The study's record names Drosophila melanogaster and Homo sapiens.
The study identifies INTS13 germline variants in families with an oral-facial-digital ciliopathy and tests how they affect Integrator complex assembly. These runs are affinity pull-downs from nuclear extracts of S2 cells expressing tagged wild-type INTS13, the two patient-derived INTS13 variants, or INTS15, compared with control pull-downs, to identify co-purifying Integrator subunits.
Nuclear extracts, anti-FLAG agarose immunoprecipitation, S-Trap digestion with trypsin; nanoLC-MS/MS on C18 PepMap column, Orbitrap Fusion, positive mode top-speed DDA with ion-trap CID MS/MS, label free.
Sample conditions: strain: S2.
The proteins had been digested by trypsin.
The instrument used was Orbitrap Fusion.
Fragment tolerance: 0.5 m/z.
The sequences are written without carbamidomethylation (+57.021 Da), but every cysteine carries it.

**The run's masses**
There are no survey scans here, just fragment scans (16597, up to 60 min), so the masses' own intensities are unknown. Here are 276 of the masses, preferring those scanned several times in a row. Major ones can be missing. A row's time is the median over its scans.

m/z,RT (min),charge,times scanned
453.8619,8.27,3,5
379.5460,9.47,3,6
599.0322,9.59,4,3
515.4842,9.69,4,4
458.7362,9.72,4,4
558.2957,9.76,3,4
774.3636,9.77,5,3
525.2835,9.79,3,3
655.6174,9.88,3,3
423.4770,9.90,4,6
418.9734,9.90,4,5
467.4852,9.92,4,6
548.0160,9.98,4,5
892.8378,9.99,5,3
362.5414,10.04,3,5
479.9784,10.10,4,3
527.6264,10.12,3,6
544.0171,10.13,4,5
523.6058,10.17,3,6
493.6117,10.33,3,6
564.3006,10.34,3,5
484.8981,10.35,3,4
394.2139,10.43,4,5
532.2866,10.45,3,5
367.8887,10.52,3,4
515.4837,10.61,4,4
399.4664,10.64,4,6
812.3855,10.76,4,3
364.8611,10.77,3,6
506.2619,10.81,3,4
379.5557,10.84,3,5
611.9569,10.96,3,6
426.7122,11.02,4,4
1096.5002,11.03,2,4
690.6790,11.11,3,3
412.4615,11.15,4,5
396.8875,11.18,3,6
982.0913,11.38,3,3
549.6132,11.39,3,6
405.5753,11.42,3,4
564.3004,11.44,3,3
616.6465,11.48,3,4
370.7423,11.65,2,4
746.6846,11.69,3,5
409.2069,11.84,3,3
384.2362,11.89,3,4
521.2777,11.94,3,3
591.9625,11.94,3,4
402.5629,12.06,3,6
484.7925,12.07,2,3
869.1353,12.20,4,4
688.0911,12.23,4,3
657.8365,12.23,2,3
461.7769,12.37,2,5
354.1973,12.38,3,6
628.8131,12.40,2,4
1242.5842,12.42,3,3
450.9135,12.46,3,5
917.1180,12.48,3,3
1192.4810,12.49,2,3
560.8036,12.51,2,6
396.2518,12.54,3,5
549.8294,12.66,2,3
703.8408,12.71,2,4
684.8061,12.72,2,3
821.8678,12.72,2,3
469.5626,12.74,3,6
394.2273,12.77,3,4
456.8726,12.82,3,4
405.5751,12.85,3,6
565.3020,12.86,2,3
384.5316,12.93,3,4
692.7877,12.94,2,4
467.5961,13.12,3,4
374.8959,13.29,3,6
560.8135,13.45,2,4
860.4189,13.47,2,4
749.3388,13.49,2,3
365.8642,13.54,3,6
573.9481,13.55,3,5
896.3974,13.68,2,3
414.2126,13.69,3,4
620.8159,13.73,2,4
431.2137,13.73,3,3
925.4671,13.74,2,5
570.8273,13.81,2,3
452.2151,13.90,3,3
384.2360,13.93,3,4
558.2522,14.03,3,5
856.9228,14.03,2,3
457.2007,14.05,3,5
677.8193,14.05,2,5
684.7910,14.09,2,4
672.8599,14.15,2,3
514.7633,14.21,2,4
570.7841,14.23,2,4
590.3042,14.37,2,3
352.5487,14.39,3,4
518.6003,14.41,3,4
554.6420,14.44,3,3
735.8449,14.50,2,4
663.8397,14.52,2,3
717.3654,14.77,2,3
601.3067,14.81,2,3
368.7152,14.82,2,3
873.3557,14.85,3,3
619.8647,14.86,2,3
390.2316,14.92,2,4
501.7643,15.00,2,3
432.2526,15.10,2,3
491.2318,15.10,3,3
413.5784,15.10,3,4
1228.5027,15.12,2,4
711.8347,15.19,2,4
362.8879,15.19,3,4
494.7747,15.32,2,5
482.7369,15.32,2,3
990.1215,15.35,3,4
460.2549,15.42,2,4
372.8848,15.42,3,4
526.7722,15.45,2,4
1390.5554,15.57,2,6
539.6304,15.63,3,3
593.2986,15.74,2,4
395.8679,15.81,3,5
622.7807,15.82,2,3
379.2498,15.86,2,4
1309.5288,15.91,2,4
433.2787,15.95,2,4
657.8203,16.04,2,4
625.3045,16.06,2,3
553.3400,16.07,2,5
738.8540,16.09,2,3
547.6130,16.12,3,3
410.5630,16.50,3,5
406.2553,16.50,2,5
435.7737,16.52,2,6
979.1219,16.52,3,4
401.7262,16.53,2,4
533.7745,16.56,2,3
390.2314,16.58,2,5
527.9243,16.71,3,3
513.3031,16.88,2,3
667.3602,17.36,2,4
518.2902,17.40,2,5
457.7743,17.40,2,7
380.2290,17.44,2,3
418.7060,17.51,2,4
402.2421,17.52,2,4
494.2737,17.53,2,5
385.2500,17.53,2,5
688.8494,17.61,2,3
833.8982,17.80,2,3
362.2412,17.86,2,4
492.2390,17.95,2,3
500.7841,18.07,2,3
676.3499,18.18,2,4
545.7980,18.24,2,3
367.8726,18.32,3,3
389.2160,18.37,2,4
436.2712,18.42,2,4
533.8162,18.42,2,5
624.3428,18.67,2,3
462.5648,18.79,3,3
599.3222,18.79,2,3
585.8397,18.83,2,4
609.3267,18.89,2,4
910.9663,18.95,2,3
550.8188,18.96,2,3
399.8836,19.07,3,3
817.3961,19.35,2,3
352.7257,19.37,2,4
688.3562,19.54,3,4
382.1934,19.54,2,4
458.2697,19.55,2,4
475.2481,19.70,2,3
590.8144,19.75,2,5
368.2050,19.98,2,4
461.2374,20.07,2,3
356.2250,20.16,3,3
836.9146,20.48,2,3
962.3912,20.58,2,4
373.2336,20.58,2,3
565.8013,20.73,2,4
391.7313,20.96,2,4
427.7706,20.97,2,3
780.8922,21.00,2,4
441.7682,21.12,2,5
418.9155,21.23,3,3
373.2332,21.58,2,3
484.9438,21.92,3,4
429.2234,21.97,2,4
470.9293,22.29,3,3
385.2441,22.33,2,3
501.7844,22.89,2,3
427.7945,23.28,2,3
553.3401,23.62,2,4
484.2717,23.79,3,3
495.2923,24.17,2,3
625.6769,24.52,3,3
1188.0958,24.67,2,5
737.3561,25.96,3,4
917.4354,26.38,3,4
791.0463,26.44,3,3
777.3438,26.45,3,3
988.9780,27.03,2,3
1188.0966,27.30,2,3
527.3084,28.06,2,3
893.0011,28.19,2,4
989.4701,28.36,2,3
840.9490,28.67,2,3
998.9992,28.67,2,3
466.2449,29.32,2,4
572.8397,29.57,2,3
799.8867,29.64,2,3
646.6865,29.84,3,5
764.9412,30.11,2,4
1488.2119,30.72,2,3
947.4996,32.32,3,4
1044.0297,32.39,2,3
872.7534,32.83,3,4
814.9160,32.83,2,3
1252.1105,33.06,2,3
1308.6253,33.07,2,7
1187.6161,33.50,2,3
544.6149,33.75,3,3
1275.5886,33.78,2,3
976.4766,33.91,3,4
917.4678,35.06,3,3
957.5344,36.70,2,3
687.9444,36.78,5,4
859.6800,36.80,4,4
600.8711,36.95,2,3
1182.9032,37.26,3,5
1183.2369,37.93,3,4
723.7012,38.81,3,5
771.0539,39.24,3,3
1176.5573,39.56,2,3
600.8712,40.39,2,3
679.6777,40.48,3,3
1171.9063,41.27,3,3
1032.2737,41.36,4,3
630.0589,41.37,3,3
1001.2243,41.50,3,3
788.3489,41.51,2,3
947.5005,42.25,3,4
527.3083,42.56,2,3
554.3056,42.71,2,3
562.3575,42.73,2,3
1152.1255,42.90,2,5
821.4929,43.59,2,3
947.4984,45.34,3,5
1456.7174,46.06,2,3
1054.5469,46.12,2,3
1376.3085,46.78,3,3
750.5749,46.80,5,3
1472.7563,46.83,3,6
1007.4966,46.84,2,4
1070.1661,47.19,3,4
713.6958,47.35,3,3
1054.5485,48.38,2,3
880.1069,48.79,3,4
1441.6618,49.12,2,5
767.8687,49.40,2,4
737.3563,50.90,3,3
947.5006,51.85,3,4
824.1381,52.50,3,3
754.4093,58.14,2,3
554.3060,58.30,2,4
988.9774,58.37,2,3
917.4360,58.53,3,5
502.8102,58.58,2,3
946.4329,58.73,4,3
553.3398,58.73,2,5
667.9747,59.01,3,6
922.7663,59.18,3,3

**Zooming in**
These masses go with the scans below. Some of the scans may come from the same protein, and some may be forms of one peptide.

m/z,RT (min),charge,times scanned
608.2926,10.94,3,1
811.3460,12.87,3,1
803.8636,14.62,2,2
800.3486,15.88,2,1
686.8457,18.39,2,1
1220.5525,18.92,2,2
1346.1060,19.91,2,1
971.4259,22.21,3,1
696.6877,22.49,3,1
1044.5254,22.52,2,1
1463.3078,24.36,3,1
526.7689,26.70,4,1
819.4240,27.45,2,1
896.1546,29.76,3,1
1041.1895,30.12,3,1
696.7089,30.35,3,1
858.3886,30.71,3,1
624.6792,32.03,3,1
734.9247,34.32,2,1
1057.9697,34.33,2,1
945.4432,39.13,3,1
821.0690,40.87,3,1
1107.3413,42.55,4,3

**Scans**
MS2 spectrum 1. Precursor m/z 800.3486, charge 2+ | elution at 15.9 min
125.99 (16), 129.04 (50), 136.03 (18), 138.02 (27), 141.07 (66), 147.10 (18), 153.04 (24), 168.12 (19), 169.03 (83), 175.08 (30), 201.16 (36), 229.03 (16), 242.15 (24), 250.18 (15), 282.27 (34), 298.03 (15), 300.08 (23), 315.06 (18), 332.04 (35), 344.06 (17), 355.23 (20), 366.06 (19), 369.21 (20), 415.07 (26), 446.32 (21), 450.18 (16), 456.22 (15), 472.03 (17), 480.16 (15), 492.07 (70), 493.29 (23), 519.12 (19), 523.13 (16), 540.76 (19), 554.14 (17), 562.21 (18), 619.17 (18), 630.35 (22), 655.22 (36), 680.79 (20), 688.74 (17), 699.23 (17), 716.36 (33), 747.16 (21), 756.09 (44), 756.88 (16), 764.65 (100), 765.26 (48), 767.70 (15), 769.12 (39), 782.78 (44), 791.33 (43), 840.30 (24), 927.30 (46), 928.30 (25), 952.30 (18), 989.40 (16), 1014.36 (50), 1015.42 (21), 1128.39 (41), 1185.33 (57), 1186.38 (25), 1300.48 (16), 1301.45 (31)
Proposed peptide: APMN[Deamidated]GNSSANYGPYR, 98%
Source protein: LD20423p (Dmel\CG9641, Q9VQJ6)
Peak annotations: y14++ (764.65); b2+ (169.03); y4+ (492.07); a2+ (141.07); y11+ (1185.33); y9+ (1014.36); y8+ (927.30); precursor-H2O++ (791.33); y10+ (1128.39); y6+ (769.12); y5+ (655.22); y13++ (716.36); y1+ (175.08); b4+ (415.07); y11+ M+1 (1186.38); y8+ M+1 (928.30); y7+ (840.30); b3+ (300.08); y9+ M+1 (1015.42); imm. Y (136.03); b5+ (472.03); y12+ (1300.48)

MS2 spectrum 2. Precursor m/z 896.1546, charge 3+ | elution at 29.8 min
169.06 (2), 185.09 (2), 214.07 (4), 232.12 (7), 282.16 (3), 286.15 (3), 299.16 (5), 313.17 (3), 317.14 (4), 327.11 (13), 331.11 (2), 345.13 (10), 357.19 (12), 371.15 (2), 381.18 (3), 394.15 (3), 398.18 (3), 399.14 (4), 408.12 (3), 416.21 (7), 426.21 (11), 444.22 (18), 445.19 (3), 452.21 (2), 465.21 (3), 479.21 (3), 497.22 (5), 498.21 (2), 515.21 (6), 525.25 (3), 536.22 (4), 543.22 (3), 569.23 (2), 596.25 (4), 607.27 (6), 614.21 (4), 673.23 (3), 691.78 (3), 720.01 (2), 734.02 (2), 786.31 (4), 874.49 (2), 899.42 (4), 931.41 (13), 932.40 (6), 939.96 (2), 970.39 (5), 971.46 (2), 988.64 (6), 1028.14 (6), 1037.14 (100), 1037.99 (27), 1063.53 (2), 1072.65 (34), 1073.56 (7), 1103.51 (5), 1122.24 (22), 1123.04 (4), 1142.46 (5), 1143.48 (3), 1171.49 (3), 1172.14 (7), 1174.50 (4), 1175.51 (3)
Proposed peptide: SGSIVVAPPAGAAAHLIAGDGPGIYSPLK, 99%
Source protein: Forkhead box K, isoform N (FoxK, M9PF47)
Peak annotations: y22++ (1037.14); y23++ (1072.65); y24++ or b25++ (1122.24); y4+ or b5+ (444.22); b4-H2O+ (327.11); y9+ (931.41); y3+ (357.19); b5-H2O+ or y4-H2O+ (426.21); b4+ (345.13); b3+ (232.12); a5+ (416.21); y5+ (607.27); y21++ (988.64); y9+ M+1 (932.40); y11+ (1103.51); y12+ (1174.50); b7-H2O+ (596.25); a4+ (317.14); b7+ (614.21); b3-H2O+ (214.07); b6+ (543.22); y25++ (1171.49); b6-H2O+ (525.25); y12+ M+1 (1175.51); y8+ (874.49)

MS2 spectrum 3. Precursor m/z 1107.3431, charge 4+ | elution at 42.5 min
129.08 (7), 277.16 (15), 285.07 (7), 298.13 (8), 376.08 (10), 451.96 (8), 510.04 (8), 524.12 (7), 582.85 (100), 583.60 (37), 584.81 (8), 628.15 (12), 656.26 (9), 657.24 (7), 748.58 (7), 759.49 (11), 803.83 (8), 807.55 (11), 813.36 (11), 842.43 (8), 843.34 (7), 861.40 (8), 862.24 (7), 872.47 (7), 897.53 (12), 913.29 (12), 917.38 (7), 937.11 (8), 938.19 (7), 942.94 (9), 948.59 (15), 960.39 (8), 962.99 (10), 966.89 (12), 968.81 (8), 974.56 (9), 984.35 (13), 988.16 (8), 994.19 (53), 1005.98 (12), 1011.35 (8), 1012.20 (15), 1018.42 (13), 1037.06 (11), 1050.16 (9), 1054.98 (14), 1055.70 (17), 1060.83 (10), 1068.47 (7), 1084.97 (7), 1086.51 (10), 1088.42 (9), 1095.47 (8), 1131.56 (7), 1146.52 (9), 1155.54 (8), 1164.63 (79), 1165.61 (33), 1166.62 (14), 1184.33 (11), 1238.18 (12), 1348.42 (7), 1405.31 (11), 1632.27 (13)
Proposed peptide: unknown

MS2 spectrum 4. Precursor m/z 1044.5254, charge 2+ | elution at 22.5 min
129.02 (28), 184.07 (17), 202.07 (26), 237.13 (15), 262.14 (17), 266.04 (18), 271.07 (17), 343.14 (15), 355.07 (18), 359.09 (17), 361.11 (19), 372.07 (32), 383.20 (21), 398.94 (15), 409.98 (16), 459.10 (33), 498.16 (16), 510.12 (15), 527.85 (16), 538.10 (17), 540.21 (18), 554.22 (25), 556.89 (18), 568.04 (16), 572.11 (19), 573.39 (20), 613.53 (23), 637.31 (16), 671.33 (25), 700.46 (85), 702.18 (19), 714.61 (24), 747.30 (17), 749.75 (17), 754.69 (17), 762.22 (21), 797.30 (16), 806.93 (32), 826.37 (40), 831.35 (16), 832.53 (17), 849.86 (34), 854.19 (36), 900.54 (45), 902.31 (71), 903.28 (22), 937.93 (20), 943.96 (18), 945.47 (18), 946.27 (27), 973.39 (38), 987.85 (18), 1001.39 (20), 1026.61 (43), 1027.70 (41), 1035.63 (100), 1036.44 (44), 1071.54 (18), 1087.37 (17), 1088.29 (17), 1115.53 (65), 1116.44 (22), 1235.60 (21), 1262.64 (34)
Proposed peptide: NSSTSLVHFNVAENNLVSR, 99%
Source protein: Forkhead box K, isoform N (FoxK, M9PF47)
Peak annotations: precursor-H2O++ (1035.63); y12++ (700.46); y8+ (902.31); y10+ (1115.53); y16++ (900.54); b8+ (826.37); b9+ (973.39); y15++ (849.86); y11+ (1262.64); b5-H2O+ (459.10); b4-H2O+ (372.07); b2+ (202.07); b7-H2O+ (671.33); y10+ M+1 (1116.44); y8+ M+1 (903.28); y9+ (1001.39); y3+ (361.11); a9+ (945.47); y17++ (943.96); b10+ (1087.37); b2-H2O+ (184.07); y2+ (262.14); b3-H2O+ (271.07); y7+ (831.35); y3-H2O+ (343.14)

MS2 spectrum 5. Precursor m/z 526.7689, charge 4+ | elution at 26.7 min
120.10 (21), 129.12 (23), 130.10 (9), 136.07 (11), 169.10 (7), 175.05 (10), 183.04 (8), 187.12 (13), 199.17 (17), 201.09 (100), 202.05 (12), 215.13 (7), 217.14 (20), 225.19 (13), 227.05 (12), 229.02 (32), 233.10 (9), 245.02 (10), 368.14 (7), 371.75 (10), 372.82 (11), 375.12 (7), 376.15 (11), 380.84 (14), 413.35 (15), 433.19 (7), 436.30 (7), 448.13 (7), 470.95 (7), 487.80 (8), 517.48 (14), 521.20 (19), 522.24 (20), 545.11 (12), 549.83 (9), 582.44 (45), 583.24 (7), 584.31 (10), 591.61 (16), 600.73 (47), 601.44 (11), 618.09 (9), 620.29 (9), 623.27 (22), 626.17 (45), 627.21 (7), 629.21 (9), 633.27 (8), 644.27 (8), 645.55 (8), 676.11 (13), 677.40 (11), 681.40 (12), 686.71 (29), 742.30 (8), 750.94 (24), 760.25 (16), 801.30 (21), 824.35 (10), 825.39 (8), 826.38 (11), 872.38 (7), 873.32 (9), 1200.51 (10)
Proposed peptide: DIMPFKGDPETLHTFISR, 99%
Source protein: Retrovirus-related Gag polyprotein from transposon 297 (gag, P20828)
Peak annotations: a2+ (201.09); y10++ (600.73); y15+++ (582.44); y16+++ (626.17); b2+ (229.02); y12++ (686.71); y13++ (750.94); y5+ (623.27); imm. F (120.10); y4+ (522.24); y6+ (760.25); y6++ (380.84); y1+ (175.05); y14++ (824.35); y2-NH3+ (245.02); y10+ (1200.51); y7+ or y15++ (873.32); b17+++ (644.27); y8++ (487.80); y3+ (375.12)

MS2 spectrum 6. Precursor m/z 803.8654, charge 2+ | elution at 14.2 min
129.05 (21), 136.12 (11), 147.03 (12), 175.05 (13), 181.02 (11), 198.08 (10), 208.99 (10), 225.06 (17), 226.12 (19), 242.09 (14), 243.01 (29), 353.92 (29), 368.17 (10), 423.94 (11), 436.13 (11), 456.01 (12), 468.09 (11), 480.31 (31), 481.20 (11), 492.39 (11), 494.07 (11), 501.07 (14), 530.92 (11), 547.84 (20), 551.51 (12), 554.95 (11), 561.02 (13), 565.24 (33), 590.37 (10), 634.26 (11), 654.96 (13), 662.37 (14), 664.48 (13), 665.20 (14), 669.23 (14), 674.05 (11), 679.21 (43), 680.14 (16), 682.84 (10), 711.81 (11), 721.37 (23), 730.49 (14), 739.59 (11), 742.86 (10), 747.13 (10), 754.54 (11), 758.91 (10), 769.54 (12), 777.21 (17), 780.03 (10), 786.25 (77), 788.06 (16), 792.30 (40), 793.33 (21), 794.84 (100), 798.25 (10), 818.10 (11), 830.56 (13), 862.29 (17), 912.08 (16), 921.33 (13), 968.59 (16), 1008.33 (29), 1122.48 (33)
Proposed peptide: QNQNNSELNENFR, 99%
Source protein: Retrovirus-related Gag polyprotein from transposon 297 (gag, P20828)
Peak annotations: precursor-H2O++ (794.84); y5+ (679.21); y6+ (792.30); y4+ (565.24); y9+ (1122.48); y8+ (1008.33); b2+ (243.01); y6+ M+1 (793.33); b2-H2O+ (225.06); y5+ M+1 (680.14); b6-NH3+ (669.23); y7+ (921.33); y1+ (175.05); b4-NH3+ (468.09); y3+ (436.13); b7-NH3+ (798.25); y11++ (682.84)

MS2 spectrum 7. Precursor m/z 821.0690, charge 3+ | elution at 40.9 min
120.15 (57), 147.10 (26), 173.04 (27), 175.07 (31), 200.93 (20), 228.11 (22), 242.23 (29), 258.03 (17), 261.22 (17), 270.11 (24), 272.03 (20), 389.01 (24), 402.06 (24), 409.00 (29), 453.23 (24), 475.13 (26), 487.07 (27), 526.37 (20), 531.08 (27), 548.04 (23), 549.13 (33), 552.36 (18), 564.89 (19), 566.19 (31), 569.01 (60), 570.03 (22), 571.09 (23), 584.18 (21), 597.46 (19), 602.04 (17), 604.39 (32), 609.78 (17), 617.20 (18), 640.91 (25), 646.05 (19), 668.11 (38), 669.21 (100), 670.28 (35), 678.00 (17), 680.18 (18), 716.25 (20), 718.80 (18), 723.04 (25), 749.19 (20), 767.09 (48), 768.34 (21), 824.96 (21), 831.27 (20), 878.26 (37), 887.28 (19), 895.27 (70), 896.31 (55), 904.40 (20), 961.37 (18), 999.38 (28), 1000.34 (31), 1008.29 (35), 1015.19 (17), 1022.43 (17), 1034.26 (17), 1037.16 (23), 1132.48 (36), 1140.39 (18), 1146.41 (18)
Proposed peptide: SSINFGGIQFLTGMIQVVCM[Oxidation]DK, 99%
Source protein: LD20423p (Dmel\CG9641, Q9VQJ6)
Peak annotations: y7+ (895.27); y4+ (569.01); y6+ (767.09); y5+ (668.11); y7-NH3+ (878.26); y8+ (1008.29); b5+ (549.13); y3+ (409.00); b5-H2O+ (531.08); y1+ (147.10); b4+ (402.06); y4+ M+1 (570.03); y6-H2O+ (749.19); b9+ (904.40); b9-NH3+ (887.28); b11-H2O+ (1146.41)

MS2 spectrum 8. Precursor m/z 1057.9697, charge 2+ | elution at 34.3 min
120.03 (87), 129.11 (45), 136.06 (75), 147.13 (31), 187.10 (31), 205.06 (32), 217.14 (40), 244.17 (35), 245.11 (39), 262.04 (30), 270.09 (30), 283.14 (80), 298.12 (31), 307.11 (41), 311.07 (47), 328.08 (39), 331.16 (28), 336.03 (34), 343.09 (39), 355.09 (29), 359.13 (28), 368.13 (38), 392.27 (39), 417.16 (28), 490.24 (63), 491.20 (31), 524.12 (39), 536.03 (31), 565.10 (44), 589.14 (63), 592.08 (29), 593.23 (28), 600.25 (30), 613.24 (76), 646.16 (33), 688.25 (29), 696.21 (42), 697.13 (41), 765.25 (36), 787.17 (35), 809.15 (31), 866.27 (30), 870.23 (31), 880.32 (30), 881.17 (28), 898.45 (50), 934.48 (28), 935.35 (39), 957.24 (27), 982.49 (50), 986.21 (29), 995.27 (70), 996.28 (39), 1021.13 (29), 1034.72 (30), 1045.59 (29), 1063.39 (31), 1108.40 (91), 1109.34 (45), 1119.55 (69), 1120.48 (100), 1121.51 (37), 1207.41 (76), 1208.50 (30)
Proposed peptide: GFDPFMNVVLDDTVEECK, 99%
Source protein: Probable small nuclear ribonucleoprotein G (SNRPG, Q9VXE0)
Peak annotations: b10+ (1120.48); y9+ (1108.40); imm. F (120.03); y10+ (1207.41); y8+ (995.27); y15++ (898.45); y9+ M+1 (1109.34); y4+ (565.10); y2+ (307.11); y8+ M+1 (996.28); b10+ M+1 (1121.51); y6+ (765.25); b2+ (205.06); y1+ (147.13); b7+ (809.15); y10+ M+1 (1208.50); y7+ (880.32); b4+ (417.16)

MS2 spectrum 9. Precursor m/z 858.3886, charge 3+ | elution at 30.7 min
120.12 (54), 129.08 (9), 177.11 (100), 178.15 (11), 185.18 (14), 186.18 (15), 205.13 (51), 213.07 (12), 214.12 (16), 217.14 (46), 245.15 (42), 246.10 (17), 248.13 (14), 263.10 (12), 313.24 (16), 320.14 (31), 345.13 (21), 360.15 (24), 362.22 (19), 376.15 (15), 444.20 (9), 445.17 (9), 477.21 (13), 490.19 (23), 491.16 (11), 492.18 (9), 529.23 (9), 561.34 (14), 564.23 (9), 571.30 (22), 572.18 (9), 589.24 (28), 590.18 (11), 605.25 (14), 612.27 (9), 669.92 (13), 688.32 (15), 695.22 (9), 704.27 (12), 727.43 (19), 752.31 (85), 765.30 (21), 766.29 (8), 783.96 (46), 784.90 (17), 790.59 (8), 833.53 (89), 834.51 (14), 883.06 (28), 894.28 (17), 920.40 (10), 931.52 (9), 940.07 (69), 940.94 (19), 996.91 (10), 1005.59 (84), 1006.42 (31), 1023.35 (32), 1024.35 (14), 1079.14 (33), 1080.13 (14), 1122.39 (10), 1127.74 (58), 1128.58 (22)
Relative to scan 8, this peptide measures about 458.22 Da heavier. Shared peaks include scan 8's b2+. Shifted by that mass, divided by the ion's charge: that scan's y1+ to 605.25 (y5+ here), y2+ to 765.30 (y6+ here), y4+ to 1023.35 (y8+ here), y15++ to 1127.74 (y19++ here).
Proposed peptide: GFDPFMNVVLDDTVEECKDNTK, 99%
Source protein: Probable small nuclear ribonucleoprotein G (SNRPG, Q9VXE0)
Peak annotations: a2+ (177.11); y14++ (833.53); y19+++ (752.31); y17++ (1005.59); y16++ (940.07); y19++ (1127.74); imm. F (120.12); b2+ (205.13); y13++ (783.96); y18++ (1079.14); y8+ (1023.35); b3+ (320.14); y15++ (883.06); y15+++ (589.24); y3-NH3+ (345.13); y6+ (765.30); y12++ (727.43); y3+ (362.22); y7+ (894.28); y5+ (605.25); y8+ M+1 (1024.35); y2+ (248.13); y4+ (477.21); y11++ (669.92); y9+ (1122.39); b6+ (695.22); y10++ (612.27); y1-H2O+ (129.08); b5+ (564.23); y20+++ (790.59); y6+ M+1 (766.29)

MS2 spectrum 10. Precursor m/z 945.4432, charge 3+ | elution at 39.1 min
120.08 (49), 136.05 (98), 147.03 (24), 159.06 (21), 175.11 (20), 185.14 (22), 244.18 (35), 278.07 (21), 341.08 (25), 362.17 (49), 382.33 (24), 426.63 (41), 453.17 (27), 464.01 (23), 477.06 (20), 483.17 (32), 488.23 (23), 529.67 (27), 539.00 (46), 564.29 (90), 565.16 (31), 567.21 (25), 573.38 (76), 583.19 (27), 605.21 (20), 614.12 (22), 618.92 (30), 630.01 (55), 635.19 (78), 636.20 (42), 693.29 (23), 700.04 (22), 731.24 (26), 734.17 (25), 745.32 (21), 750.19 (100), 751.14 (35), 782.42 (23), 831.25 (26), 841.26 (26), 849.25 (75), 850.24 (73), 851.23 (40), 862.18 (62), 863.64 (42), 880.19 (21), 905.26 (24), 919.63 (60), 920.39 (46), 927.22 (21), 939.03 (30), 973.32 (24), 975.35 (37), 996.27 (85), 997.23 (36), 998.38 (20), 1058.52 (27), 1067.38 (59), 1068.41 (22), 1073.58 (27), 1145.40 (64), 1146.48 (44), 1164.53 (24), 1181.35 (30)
Proposed peptide: MPSGVFDQLTSLVDYNAFVDGTDNTK, 99%
Source protein: Torsin-like protein (Torsin, O77277)
Peak annotations: y7+ (750.19); imm. Y (136.05); y9+ (996.27); y6+ (635.19); y8+ (849.25); b11-H2O+ (1145.40); b8+ (862.18); b17++ (919.63); y10+ (1067.38); y3+ (362.17); imm. F (120.08); b11-H2O+ M+1 (1146.48); y6+ M+1 (636.20); b9+ (975.35); y9+ M+1 (997.23); y7+ M+1 (751.14); y11+ (1181.35); y8-H2O+ (831.25); b7+ (734.17); y1+ (147.03); b9++ (488.23); y10+ M+1 (1068.41); y16++ (880.19); y4+ (477.06)

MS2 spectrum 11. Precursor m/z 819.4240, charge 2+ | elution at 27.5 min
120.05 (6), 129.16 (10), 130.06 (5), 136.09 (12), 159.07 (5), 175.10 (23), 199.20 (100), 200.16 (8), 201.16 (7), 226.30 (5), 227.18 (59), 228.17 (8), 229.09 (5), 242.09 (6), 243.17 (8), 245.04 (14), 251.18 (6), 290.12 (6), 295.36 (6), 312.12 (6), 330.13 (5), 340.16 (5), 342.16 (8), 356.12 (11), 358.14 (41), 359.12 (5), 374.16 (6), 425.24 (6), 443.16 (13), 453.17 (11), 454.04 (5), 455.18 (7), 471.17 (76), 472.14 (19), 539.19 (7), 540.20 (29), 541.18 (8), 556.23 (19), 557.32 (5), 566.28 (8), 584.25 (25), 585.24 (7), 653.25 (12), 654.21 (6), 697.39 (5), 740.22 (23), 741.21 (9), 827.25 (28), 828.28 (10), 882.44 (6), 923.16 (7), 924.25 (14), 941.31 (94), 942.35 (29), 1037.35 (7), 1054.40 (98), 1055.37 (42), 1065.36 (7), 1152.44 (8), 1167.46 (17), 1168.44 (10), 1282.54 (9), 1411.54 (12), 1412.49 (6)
Proposed peptide: IIEDIINSSISYDR, 99%
Source protein: Torsin-like protein (Torsin, O77277)
Peak annotations: a2+ (199.20); y9+ (1054.40); y8+ (941.31); b4+ (471.17); b2+ (227.18); y9+ M+1 (1055.37); y8+ M+1 (942.35); y4+ (540.20); y7+ (827.25); b5+ (584.25); y6+ (740.22); y1+ (175.10); b4+ M+1 (472.14); a5+ (556.23); y10+ (1167.46); y8-NH3+ (924.25); a4+ (443.16); y5+ (653.25); y12+ (1411.54); imm. Y (136.09); y3+ or b4-H2O+ (453.17); b3+ (356.12); y7+ M+1 (828.28); y10+ M+1 (1168.44); y6+ M+1 (741.21); y11+ (1282.54); b5-H2O+ (566.28); y4+ M+1 (541.18); y9-NH3+ (1037.35); b5+ M+1 (585.24); y2+ (290.12); y12+ M+1 (1412.49); y5+ M+1 (654.21); b6+ (697.39)

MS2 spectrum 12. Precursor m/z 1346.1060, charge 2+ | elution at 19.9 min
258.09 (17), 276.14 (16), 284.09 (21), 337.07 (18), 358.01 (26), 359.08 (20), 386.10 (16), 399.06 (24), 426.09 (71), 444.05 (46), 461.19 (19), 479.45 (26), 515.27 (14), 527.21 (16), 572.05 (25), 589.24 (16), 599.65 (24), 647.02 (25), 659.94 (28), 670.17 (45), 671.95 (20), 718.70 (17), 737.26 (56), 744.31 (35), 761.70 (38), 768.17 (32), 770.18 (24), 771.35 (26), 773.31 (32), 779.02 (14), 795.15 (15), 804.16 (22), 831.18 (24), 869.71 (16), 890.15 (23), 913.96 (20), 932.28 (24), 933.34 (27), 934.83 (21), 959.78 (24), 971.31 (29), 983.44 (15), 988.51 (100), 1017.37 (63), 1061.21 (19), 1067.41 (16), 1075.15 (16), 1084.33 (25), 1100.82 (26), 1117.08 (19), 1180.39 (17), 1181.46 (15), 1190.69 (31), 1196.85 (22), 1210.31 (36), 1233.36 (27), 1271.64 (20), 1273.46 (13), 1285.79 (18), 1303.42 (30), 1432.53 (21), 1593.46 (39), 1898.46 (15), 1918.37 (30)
Proposed peptide: GGNANEDHHEVELWDNTIAQNAEK, 99%
Source protein: Protein lingerer (lig, Q86S05)
Peak annotations: y9+ (988.51); y17++ (1017.37); y4-NH3+ (444.05); y7+ (773.31); b17+ (1918.37); y9-NH3+ (971.31); y6+ (659.94); y5-NH3+ (572.05); b17++ (959.78); b9+ (932.28); b9-H2O+ (913.96); y4+ (461.19); b10+ (1061.21); y2-H2O+ (258.09); y5+ (589.24); y2+ (276.14); y18++ (1075.15); a5+ (386.10); b8+ (795.15)

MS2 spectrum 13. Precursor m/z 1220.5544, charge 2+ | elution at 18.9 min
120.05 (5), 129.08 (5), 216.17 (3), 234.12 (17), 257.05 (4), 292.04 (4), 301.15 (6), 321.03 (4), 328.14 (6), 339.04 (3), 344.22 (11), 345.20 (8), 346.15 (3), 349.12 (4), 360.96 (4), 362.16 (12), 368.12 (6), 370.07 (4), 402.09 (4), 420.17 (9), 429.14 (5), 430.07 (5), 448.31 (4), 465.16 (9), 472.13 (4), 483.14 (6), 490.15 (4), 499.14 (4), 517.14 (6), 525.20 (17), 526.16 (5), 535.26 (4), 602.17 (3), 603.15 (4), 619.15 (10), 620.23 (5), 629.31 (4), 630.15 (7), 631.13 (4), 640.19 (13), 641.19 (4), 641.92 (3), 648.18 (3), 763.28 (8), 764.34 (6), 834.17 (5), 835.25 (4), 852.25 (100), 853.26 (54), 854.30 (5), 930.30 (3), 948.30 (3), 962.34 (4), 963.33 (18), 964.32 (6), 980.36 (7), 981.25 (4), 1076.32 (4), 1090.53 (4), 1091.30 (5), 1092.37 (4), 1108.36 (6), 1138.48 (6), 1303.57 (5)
Proposed peptide: VGSGFSIDGQQQQQQPDDYQSK, 99%
Source protein: Protein lingerer (lig, Q86S05)
Peak annotations: y7+ (852.25); y7+ M+1 (853.26); y8-NH3+ (963.33); y2+ (234.12); y4+ (525.20); y5+ (640.19); y3+ (362.16); y3-H2O+ (344.22); a5+ (420.17); b8+ (763.28); y8+ (980.36); y8-NH3+ M+1 (964.32); b4+ (301.15); y9+ (1108.36); b6-H2O+ (517.14); y9-NH3+ (1091.30); imm. F (120.05); y4+ M+1 (526.16); y9-NH3+ M+1 (1092.37); y5+ M+1 (641.19); b11+ (1076.32); y8+ M+1 (981.25); b6+ (535.26); y8-H2O+ (962.34); b7+ (648.18); b10-H2O+ (930.30); b10+ (948.30)

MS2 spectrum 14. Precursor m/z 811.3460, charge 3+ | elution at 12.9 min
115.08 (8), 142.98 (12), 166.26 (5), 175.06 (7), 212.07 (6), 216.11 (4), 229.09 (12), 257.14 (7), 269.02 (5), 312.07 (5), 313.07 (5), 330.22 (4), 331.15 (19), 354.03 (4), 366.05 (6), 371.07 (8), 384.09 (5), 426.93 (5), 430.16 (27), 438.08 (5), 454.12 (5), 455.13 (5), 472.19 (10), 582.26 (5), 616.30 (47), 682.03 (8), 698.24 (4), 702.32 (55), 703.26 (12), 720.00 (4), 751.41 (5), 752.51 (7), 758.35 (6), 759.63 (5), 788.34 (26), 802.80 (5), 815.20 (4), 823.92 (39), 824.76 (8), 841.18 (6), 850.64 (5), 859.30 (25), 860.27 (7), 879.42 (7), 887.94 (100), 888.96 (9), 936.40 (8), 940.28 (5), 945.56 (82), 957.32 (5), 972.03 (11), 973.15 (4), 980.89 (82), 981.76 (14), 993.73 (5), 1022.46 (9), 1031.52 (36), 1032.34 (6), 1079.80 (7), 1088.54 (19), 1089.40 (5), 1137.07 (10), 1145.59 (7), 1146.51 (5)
Proposed peptide: AANNTADGAAGDGDWADGNGNADRR, 99%
Source protein: Protein lingerer (lig, Q86S05)
Peak annotations: y18++ (887.94); y19++ (945.56); y20++ (980.89); y13++ (702.32); y11++ (616.30); y16++ (823.92); y21++ (1031.52); y8++ (430.16); y15++ (788.34); y8+ (859.30); y2+ (331.15); y22++ (1088.54); a3+ (229.09); b2+ (142.98); y20-H2O++ (972.03); b5+ (472.19); y21-H2O++ (1022.46); y19-H2O++ (936.40); b4+ (371.07); a2+ (115.08); b3+ (257.14); y23++ (1145.59); y1+ (175.06); y8+ M+1 (860.27); b5-H2O+ (454.12); b22++ (993.73); y9-NH3+ (957.32); b4-NH3+ (354.03); b8-NH3+ (698.24)

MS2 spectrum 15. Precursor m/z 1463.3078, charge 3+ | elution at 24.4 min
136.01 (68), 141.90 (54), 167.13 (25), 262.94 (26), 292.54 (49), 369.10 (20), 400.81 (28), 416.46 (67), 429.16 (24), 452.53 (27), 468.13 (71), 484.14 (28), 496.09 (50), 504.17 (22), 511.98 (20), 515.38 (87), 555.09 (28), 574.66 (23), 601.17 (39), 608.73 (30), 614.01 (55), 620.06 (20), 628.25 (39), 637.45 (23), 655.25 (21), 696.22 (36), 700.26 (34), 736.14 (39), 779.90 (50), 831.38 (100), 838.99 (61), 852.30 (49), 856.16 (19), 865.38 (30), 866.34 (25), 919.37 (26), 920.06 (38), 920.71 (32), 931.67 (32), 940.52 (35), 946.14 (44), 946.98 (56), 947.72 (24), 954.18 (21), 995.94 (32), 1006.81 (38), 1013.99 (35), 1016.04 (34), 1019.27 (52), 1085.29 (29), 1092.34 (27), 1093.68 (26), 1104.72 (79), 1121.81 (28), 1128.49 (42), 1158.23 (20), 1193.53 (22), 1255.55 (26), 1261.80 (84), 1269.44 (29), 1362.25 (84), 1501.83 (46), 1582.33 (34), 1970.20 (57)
Proposed peptide: not identified

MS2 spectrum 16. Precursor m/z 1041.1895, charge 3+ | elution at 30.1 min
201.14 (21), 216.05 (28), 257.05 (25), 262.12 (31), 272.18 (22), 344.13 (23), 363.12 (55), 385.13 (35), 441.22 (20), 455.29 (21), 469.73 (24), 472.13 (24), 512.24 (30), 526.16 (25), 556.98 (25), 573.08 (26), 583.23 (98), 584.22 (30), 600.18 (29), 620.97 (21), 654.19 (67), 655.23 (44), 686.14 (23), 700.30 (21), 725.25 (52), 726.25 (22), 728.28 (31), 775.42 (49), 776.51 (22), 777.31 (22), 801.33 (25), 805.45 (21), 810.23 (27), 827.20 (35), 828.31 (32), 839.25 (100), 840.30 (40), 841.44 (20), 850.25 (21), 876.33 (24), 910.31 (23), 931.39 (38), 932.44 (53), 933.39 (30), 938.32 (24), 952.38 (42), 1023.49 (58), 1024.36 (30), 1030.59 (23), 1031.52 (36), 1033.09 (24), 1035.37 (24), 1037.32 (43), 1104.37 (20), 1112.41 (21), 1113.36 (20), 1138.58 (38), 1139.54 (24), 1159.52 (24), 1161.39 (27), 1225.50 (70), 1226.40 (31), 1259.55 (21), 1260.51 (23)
Proposed peptide: SQQQQQVTLAAGLQSSQISDALNAAGYTSR, 99%
Source protein: Protein lingerer (lig, Q86S05)
Peak annotations: y8+ (839.25); y5+ (583.23); y12+ (1225.50); y6+ (654.19); y10+ (1023.49); y3+ (363.12); y7+ (725.25); y9+ (952.38); y8+ M+1 (840.30); y11+ (1138.58); b7+ (827.20); b6+ (728.28); y12+ M+1 (1226.40); y2+ (262.12); y10++ (512.24); y10+ M+1 (1024.36); y5+ M+1 (584.22); b5+ (600.18); b2+ (216.05); b7-NH3+ (810.23); y4+ (526.16); y11+ M+1 (1139.54); b4+ (472.13); precursor-H2O+++ (1035.37); b3+ (344.13); b8-H2O+ (910.31); y7+ M+1 (726.25); b10+ (1112.41); a6+ (700.30)

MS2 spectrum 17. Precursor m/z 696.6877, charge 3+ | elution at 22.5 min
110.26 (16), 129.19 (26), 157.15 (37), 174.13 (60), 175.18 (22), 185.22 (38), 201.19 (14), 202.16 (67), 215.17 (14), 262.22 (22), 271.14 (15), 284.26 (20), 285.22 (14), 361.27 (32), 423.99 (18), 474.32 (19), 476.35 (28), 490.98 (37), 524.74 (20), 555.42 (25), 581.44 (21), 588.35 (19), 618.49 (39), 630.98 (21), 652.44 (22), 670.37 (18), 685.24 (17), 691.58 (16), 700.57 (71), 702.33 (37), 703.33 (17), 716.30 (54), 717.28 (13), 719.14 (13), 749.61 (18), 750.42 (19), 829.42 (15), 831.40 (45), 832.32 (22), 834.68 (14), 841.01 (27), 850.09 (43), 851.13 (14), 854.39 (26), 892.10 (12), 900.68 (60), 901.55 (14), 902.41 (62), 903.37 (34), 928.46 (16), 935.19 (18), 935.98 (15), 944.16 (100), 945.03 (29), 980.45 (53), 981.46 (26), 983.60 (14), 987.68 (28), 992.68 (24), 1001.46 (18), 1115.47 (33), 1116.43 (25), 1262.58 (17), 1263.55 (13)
The same neutral mass as scan 4, in a different charge state and at about the same time. Recurring here: scan 4's y8+, y9+, y10+, y11+, y12++, y15++, y16++ and y17++.
Proposed peptide: NSSTSLVHFNVAENNLVSR, 99%
Source protein: Forkhead box K, isoform N (FoxK, M9PF47)
Peak annotations: y17++ (944.16); y12++ (700.57); b2+ (202.16); y8+ (902.41); a2+ (174.13); y16++ (900.68); y7+ (831.40); y15++ (850.09); y6+ (702.33); y1-H2O+ (157.15); y8+ M+1 (903.37); y10+ (1115.47); y3+ (361.27); y18++ (987.68); y15-H2O++ (841.01); y10+ M+1 (1116.43); y2+ (262.22); y7+ M+1 (832.32); y4+ (474.32); y5+ (588.35); y9+ (1001.46); y6+ M+1 (703.33); y11+ (1262.58); b3-H2O+ (271.14); y11+ M+1 (1263.55)

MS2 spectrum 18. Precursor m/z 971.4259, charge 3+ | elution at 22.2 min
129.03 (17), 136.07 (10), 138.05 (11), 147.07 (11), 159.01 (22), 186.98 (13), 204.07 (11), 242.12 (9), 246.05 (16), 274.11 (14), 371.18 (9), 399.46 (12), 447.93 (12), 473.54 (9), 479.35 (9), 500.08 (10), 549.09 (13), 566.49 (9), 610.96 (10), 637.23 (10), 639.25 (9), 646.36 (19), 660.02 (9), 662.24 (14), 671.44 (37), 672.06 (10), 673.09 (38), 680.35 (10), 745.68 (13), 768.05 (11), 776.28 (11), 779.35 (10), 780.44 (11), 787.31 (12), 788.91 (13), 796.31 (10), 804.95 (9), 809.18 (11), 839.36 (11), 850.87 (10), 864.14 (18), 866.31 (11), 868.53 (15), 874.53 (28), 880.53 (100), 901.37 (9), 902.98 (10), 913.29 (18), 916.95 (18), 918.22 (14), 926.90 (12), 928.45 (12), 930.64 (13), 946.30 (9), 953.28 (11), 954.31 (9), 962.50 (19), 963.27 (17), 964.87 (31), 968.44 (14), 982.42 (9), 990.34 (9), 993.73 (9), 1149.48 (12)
Proposed peptide: SWPGNGGPSDGSHWPTPNSSMQVTSGER, 90%
Source protein: LD20423p (Dmel\CG9641, Q9VQJ6)
Peak annotations: y26+++ (880.53); imm. W (159.01); a2+ (246.05); b2+ (274.11); y5+ (549.09); y15++ (839.36); y7+ (776.28); b3+ (371.18); b7-NH3+ (639.25)

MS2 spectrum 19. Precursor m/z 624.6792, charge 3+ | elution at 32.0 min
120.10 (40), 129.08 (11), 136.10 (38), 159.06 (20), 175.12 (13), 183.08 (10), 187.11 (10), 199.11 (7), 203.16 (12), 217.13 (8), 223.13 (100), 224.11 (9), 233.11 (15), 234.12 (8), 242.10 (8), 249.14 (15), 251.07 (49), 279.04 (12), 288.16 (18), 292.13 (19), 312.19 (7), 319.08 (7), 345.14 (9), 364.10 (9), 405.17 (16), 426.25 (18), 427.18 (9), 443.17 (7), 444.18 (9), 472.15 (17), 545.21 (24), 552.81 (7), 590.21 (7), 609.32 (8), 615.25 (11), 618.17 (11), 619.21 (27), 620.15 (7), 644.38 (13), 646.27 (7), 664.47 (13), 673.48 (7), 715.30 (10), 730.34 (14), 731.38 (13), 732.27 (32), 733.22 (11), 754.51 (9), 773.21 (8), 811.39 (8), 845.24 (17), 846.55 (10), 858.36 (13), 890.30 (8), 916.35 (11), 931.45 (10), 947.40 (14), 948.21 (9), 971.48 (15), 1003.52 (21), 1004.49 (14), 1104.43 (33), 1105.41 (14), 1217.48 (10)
Proposed peptide: FNQEVLPITDAVTVIGR, 99%
Source protein: Forkhead box K, isoform N (FoxK, M9PF47)
Peak annotations: y4++ (223.13); imm. F (120.10); y5+ (545.21); y4-H2O+ (426.25); b12++ (664.47); y1+ (175.12); y6+ (644.38); b5+ (618.17); b11++ (615.25); y7+ or b13++ (715.30); y9+ (931.45); y3+ (345.14); y4+ (444.18); b7-NH3+ (811.39); a5+ (590.21)

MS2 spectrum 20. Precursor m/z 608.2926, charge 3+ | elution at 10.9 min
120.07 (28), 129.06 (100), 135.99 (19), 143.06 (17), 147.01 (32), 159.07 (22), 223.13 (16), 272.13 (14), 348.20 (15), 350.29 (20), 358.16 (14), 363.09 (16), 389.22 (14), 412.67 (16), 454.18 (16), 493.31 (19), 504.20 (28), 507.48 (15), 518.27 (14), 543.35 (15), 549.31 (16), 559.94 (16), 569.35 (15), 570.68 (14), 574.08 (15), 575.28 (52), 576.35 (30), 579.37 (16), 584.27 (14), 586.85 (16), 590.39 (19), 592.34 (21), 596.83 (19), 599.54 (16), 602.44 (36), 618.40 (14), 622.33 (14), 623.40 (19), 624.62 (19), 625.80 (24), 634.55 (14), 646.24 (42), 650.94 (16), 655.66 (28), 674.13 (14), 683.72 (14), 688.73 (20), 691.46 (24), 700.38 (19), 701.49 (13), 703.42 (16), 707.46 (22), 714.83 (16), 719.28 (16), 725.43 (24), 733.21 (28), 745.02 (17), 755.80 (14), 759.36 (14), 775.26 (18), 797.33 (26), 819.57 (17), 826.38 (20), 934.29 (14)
Proposed peptide: AVKEFEANGGSSAAN[Deamidated]GGGAK, 98%
Source protein: High mobility group protein D (HmgD, Q05783)
Peak annotations: y1-H2O+ (129.06); b5+ or y7+ (575.28); y8+ (646.24); precursor-H2O+++ (602.44); y1+ (147.01); y9+ (733.21); y6+ (504.20); imm. F (120.07); b10-H2O++ (493.31); y15++ or b13++ (624.62); b7+ or b17++ (775.26); a2+ (143.06); y5+ (389.22); y12+ (934.29)

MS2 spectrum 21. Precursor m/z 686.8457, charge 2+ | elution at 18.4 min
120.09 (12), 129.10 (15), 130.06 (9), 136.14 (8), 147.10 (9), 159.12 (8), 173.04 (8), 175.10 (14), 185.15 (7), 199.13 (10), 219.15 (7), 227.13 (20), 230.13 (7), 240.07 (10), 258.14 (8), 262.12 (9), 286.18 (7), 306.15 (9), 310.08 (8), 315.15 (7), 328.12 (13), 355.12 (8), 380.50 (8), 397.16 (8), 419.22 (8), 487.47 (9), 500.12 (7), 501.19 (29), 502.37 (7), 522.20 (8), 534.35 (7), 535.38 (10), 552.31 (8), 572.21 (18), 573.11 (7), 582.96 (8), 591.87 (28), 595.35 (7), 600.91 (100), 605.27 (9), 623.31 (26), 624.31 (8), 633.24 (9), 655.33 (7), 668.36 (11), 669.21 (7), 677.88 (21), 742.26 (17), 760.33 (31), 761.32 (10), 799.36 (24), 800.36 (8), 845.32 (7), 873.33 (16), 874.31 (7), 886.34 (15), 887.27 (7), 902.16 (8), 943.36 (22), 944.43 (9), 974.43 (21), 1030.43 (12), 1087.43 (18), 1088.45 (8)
Relative to scan 5, the neutral mass is about 731.37 Da lighter. The peaks in common include scan 5's y1+, y4+, y5+, y6+ and y10++.
Proposed peptide: GDPETLHTFISR, 99%
Source protein: Retrovirus-related Gag polyprotein from transposon 297 (gag, P20828)
Peak annotations: y10++ (600.91); y6+ (760.33); y5+ (623.31); y8+ (974.43); precursor-H2O++ (677.88); y7+ (873.33); y1+ (175.10); imm. F (120.09); y6+ M+1 (761.32); y5-H2O+ (605.27); y2+ (262.12); y4+ (522.20); b2+ (173.04); y5+ M+1 (624.31); y9++ (552.31); b5+ (500.12); b6-H2O+ (595.35); y7+ M+1 (874.31)

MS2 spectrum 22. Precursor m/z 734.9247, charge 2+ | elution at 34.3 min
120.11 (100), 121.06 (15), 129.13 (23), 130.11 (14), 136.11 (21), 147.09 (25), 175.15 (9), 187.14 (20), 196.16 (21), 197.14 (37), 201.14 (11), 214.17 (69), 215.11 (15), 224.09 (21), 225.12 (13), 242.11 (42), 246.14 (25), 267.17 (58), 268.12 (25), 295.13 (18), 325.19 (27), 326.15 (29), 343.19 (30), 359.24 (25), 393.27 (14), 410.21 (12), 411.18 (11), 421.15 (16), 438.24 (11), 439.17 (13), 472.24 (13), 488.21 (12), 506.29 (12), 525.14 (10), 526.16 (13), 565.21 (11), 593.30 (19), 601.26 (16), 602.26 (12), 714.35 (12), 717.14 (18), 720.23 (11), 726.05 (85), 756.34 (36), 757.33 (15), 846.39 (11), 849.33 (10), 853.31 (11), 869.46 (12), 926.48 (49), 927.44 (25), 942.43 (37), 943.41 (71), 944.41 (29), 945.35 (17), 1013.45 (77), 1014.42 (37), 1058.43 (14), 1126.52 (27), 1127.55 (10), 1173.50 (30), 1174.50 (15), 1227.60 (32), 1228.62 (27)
Proposed peptide: QLTLSGIYSFIVK, 99%
Source protein: Forkhead box K, isoform N (FoxK, M9PF47)
Peak annotations: imm. F (120.11); precursor-H2O++ (726.05); y9+ (1013.45); a2+ (214.17); y8+ (926.48); b2+ (242.11); y9+ M+1 (1014.42); y6+ (756.34); y11+ (1227.60); b3+ (343.19); b3-NH3+ (326.15); b3-H2O+ (325.19); y10+ (1126.52); y11+ M+1 (1228.62); y3+ (359.24); y1+ (147.09); y8+ M+1 (927.44); y2+ (246.14); y1-H2O+ (129.13); imm. Y (136.11); b2-H2O+ (224.09); y5+ (593.30); y6+ M+1 (757.33); b4-NH3+ (439.17); b5-NH3+ (526.16); y4+ (506.29); y7+ (869.46); y4-H2O+ (488.21); b4-H2O+ (438.24); y10+ M+1 (1127.55)

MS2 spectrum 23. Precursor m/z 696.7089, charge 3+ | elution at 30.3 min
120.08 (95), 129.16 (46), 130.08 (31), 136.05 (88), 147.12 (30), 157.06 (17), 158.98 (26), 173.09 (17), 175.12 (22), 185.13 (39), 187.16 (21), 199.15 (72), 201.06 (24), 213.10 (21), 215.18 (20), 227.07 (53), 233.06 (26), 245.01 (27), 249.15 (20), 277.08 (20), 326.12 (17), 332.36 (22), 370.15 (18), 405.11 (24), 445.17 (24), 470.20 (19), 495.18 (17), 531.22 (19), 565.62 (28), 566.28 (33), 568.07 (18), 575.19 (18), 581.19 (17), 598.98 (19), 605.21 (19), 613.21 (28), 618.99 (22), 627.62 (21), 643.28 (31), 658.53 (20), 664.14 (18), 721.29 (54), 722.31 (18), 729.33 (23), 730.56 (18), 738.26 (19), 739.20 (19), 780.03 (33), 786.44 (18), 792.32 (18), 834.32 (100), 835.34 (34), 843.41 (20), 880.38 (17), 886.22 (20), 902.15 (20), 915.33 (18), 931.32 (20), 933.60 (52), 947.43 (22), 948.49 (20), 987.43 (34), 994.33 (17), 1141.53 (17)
Proposed peptide: LHLEGNQSDFLIYIQGIK, 98%
Source protein: Retrovirus-related Gag polyprotein from transposon 297 (gag, P20828)
Peak annotations: y7+ (834.32); imm. F (120.08); imm. Y (136.05); y6+ (721.29); y7+ M+1 (835.34); y1+ (147.12); b2-H2O+ (233.06); y3++ (158.98); y4+ (445.17); y8+ (947.43); b11++ (627.62); b15++ (886.22); y10++ (605.21); b6+ (664.14); b7+ (792.32); b16++ (915.33); y6+ M+1 (722.31); b9+ (994.33); b10+ (1141.53)

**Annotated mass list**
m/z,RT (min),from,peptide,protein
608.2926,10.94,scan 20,AVKEFEANGGSSAAN[Deamidated]GGGAK,HmgD
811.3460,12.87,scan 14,AANNTADGAAGDGDWADGNGNADRR,lig
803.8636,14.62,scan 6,QNQNNSELNENFR,gag
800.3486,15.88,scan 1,APMN[Deamidated]GNSSANYGPYR,LD20423p (Q9VQJ6)
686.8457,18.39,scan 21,GDPETLHTFISR,gag
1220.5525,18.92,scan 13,VGSGFSIDGQQQQQQPDDYQSK,lig
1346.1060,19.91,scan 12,GGNANEDHHEVELWDNTIAQNAEK,lig
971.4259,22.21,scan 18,SWPGNGGPSDGSHWPTPNSSMQVTSGER,LD20423p (Q9VQJ6)
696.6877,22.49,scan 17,NSSTSLVHFNVAENNLVSR,FoxK
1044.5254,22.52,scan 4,NSSTSLVHFNVAENNLVSR,FoxK
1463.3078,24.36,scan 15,unassigned,-
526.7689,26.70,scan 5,DIMPFKGDPETLHTFISR,gag
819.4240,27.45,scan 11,IIEDIINSSISYDR,Torsin
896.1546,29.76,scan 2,SGSIVVAPPAGAAAHLIAGDGPGIYSPLK,FoxK
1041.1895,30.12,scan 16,SQQQQQVTLAAGLQSSQISDALNAAGYTSR,lig
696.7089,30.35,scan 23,LHLEGNQSDFLIYIQGIK,gag
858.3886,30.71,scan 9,GFDPFMNVVLDDTVEECKDNTK,SNRPG
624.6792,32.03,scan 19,FNQEVLPITDAVTVIGR,FoxK
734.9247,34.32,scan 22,QLTLSGIYSFIVK,FoxK
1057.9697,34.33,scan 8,GFDPFMNVVLDDTVEECK,SNRPG
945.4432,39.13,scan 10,MPSGVFDQLTSLVDYNAFVDGTDNTK,Torsin
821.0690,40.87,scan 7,SSINFGGIQFLTGMIQVVCM[Oxidation]DK,LD20423p (Q9VQJ6)
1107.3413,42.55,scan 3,unassigned,-

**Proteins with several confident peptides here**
- Scans 1, 7 and 18: 3 peptides of LD20423p (Dmel\CG9641, Q9VQJ6). These scans cover residues 16-30, 110-137 and 281-302 of its 535 residues.
- Scans 2, 4, 17, 19 and 22: 4 peptides of Forkhead box K, isoform N (FoxK, M9PF47). These scans cover residues 159-194, 359-387 and 473-485 of its 760 residues.
- Scans 5, 6, 21 and 23: 4 peptides of Retrovirus-related Gag polyprotein from transposon 297 (gag, P20828). These scans cover residues 22-39, 133-150 and 393-405 of its 414 residues.
- Scans 8 and 9: 2 peptides of Probable small nuclear ribonucleoprotein G (SNRPG, Q9VXE0). These scans cover residues 33-54 of its 76 residues.
- Scans 10 and 11: 2 peptides of Torsin-like protein (Torsin, O77277). These scans cover residues 181-206 and 305-318 of its 340 residues.
- Scans 12, 13, 14 and 16: 4 peptides of Protein lingerer (lig, Q86S05). These scans cover residues 141-165, 281-304 and 620-671 of its 1375 residues.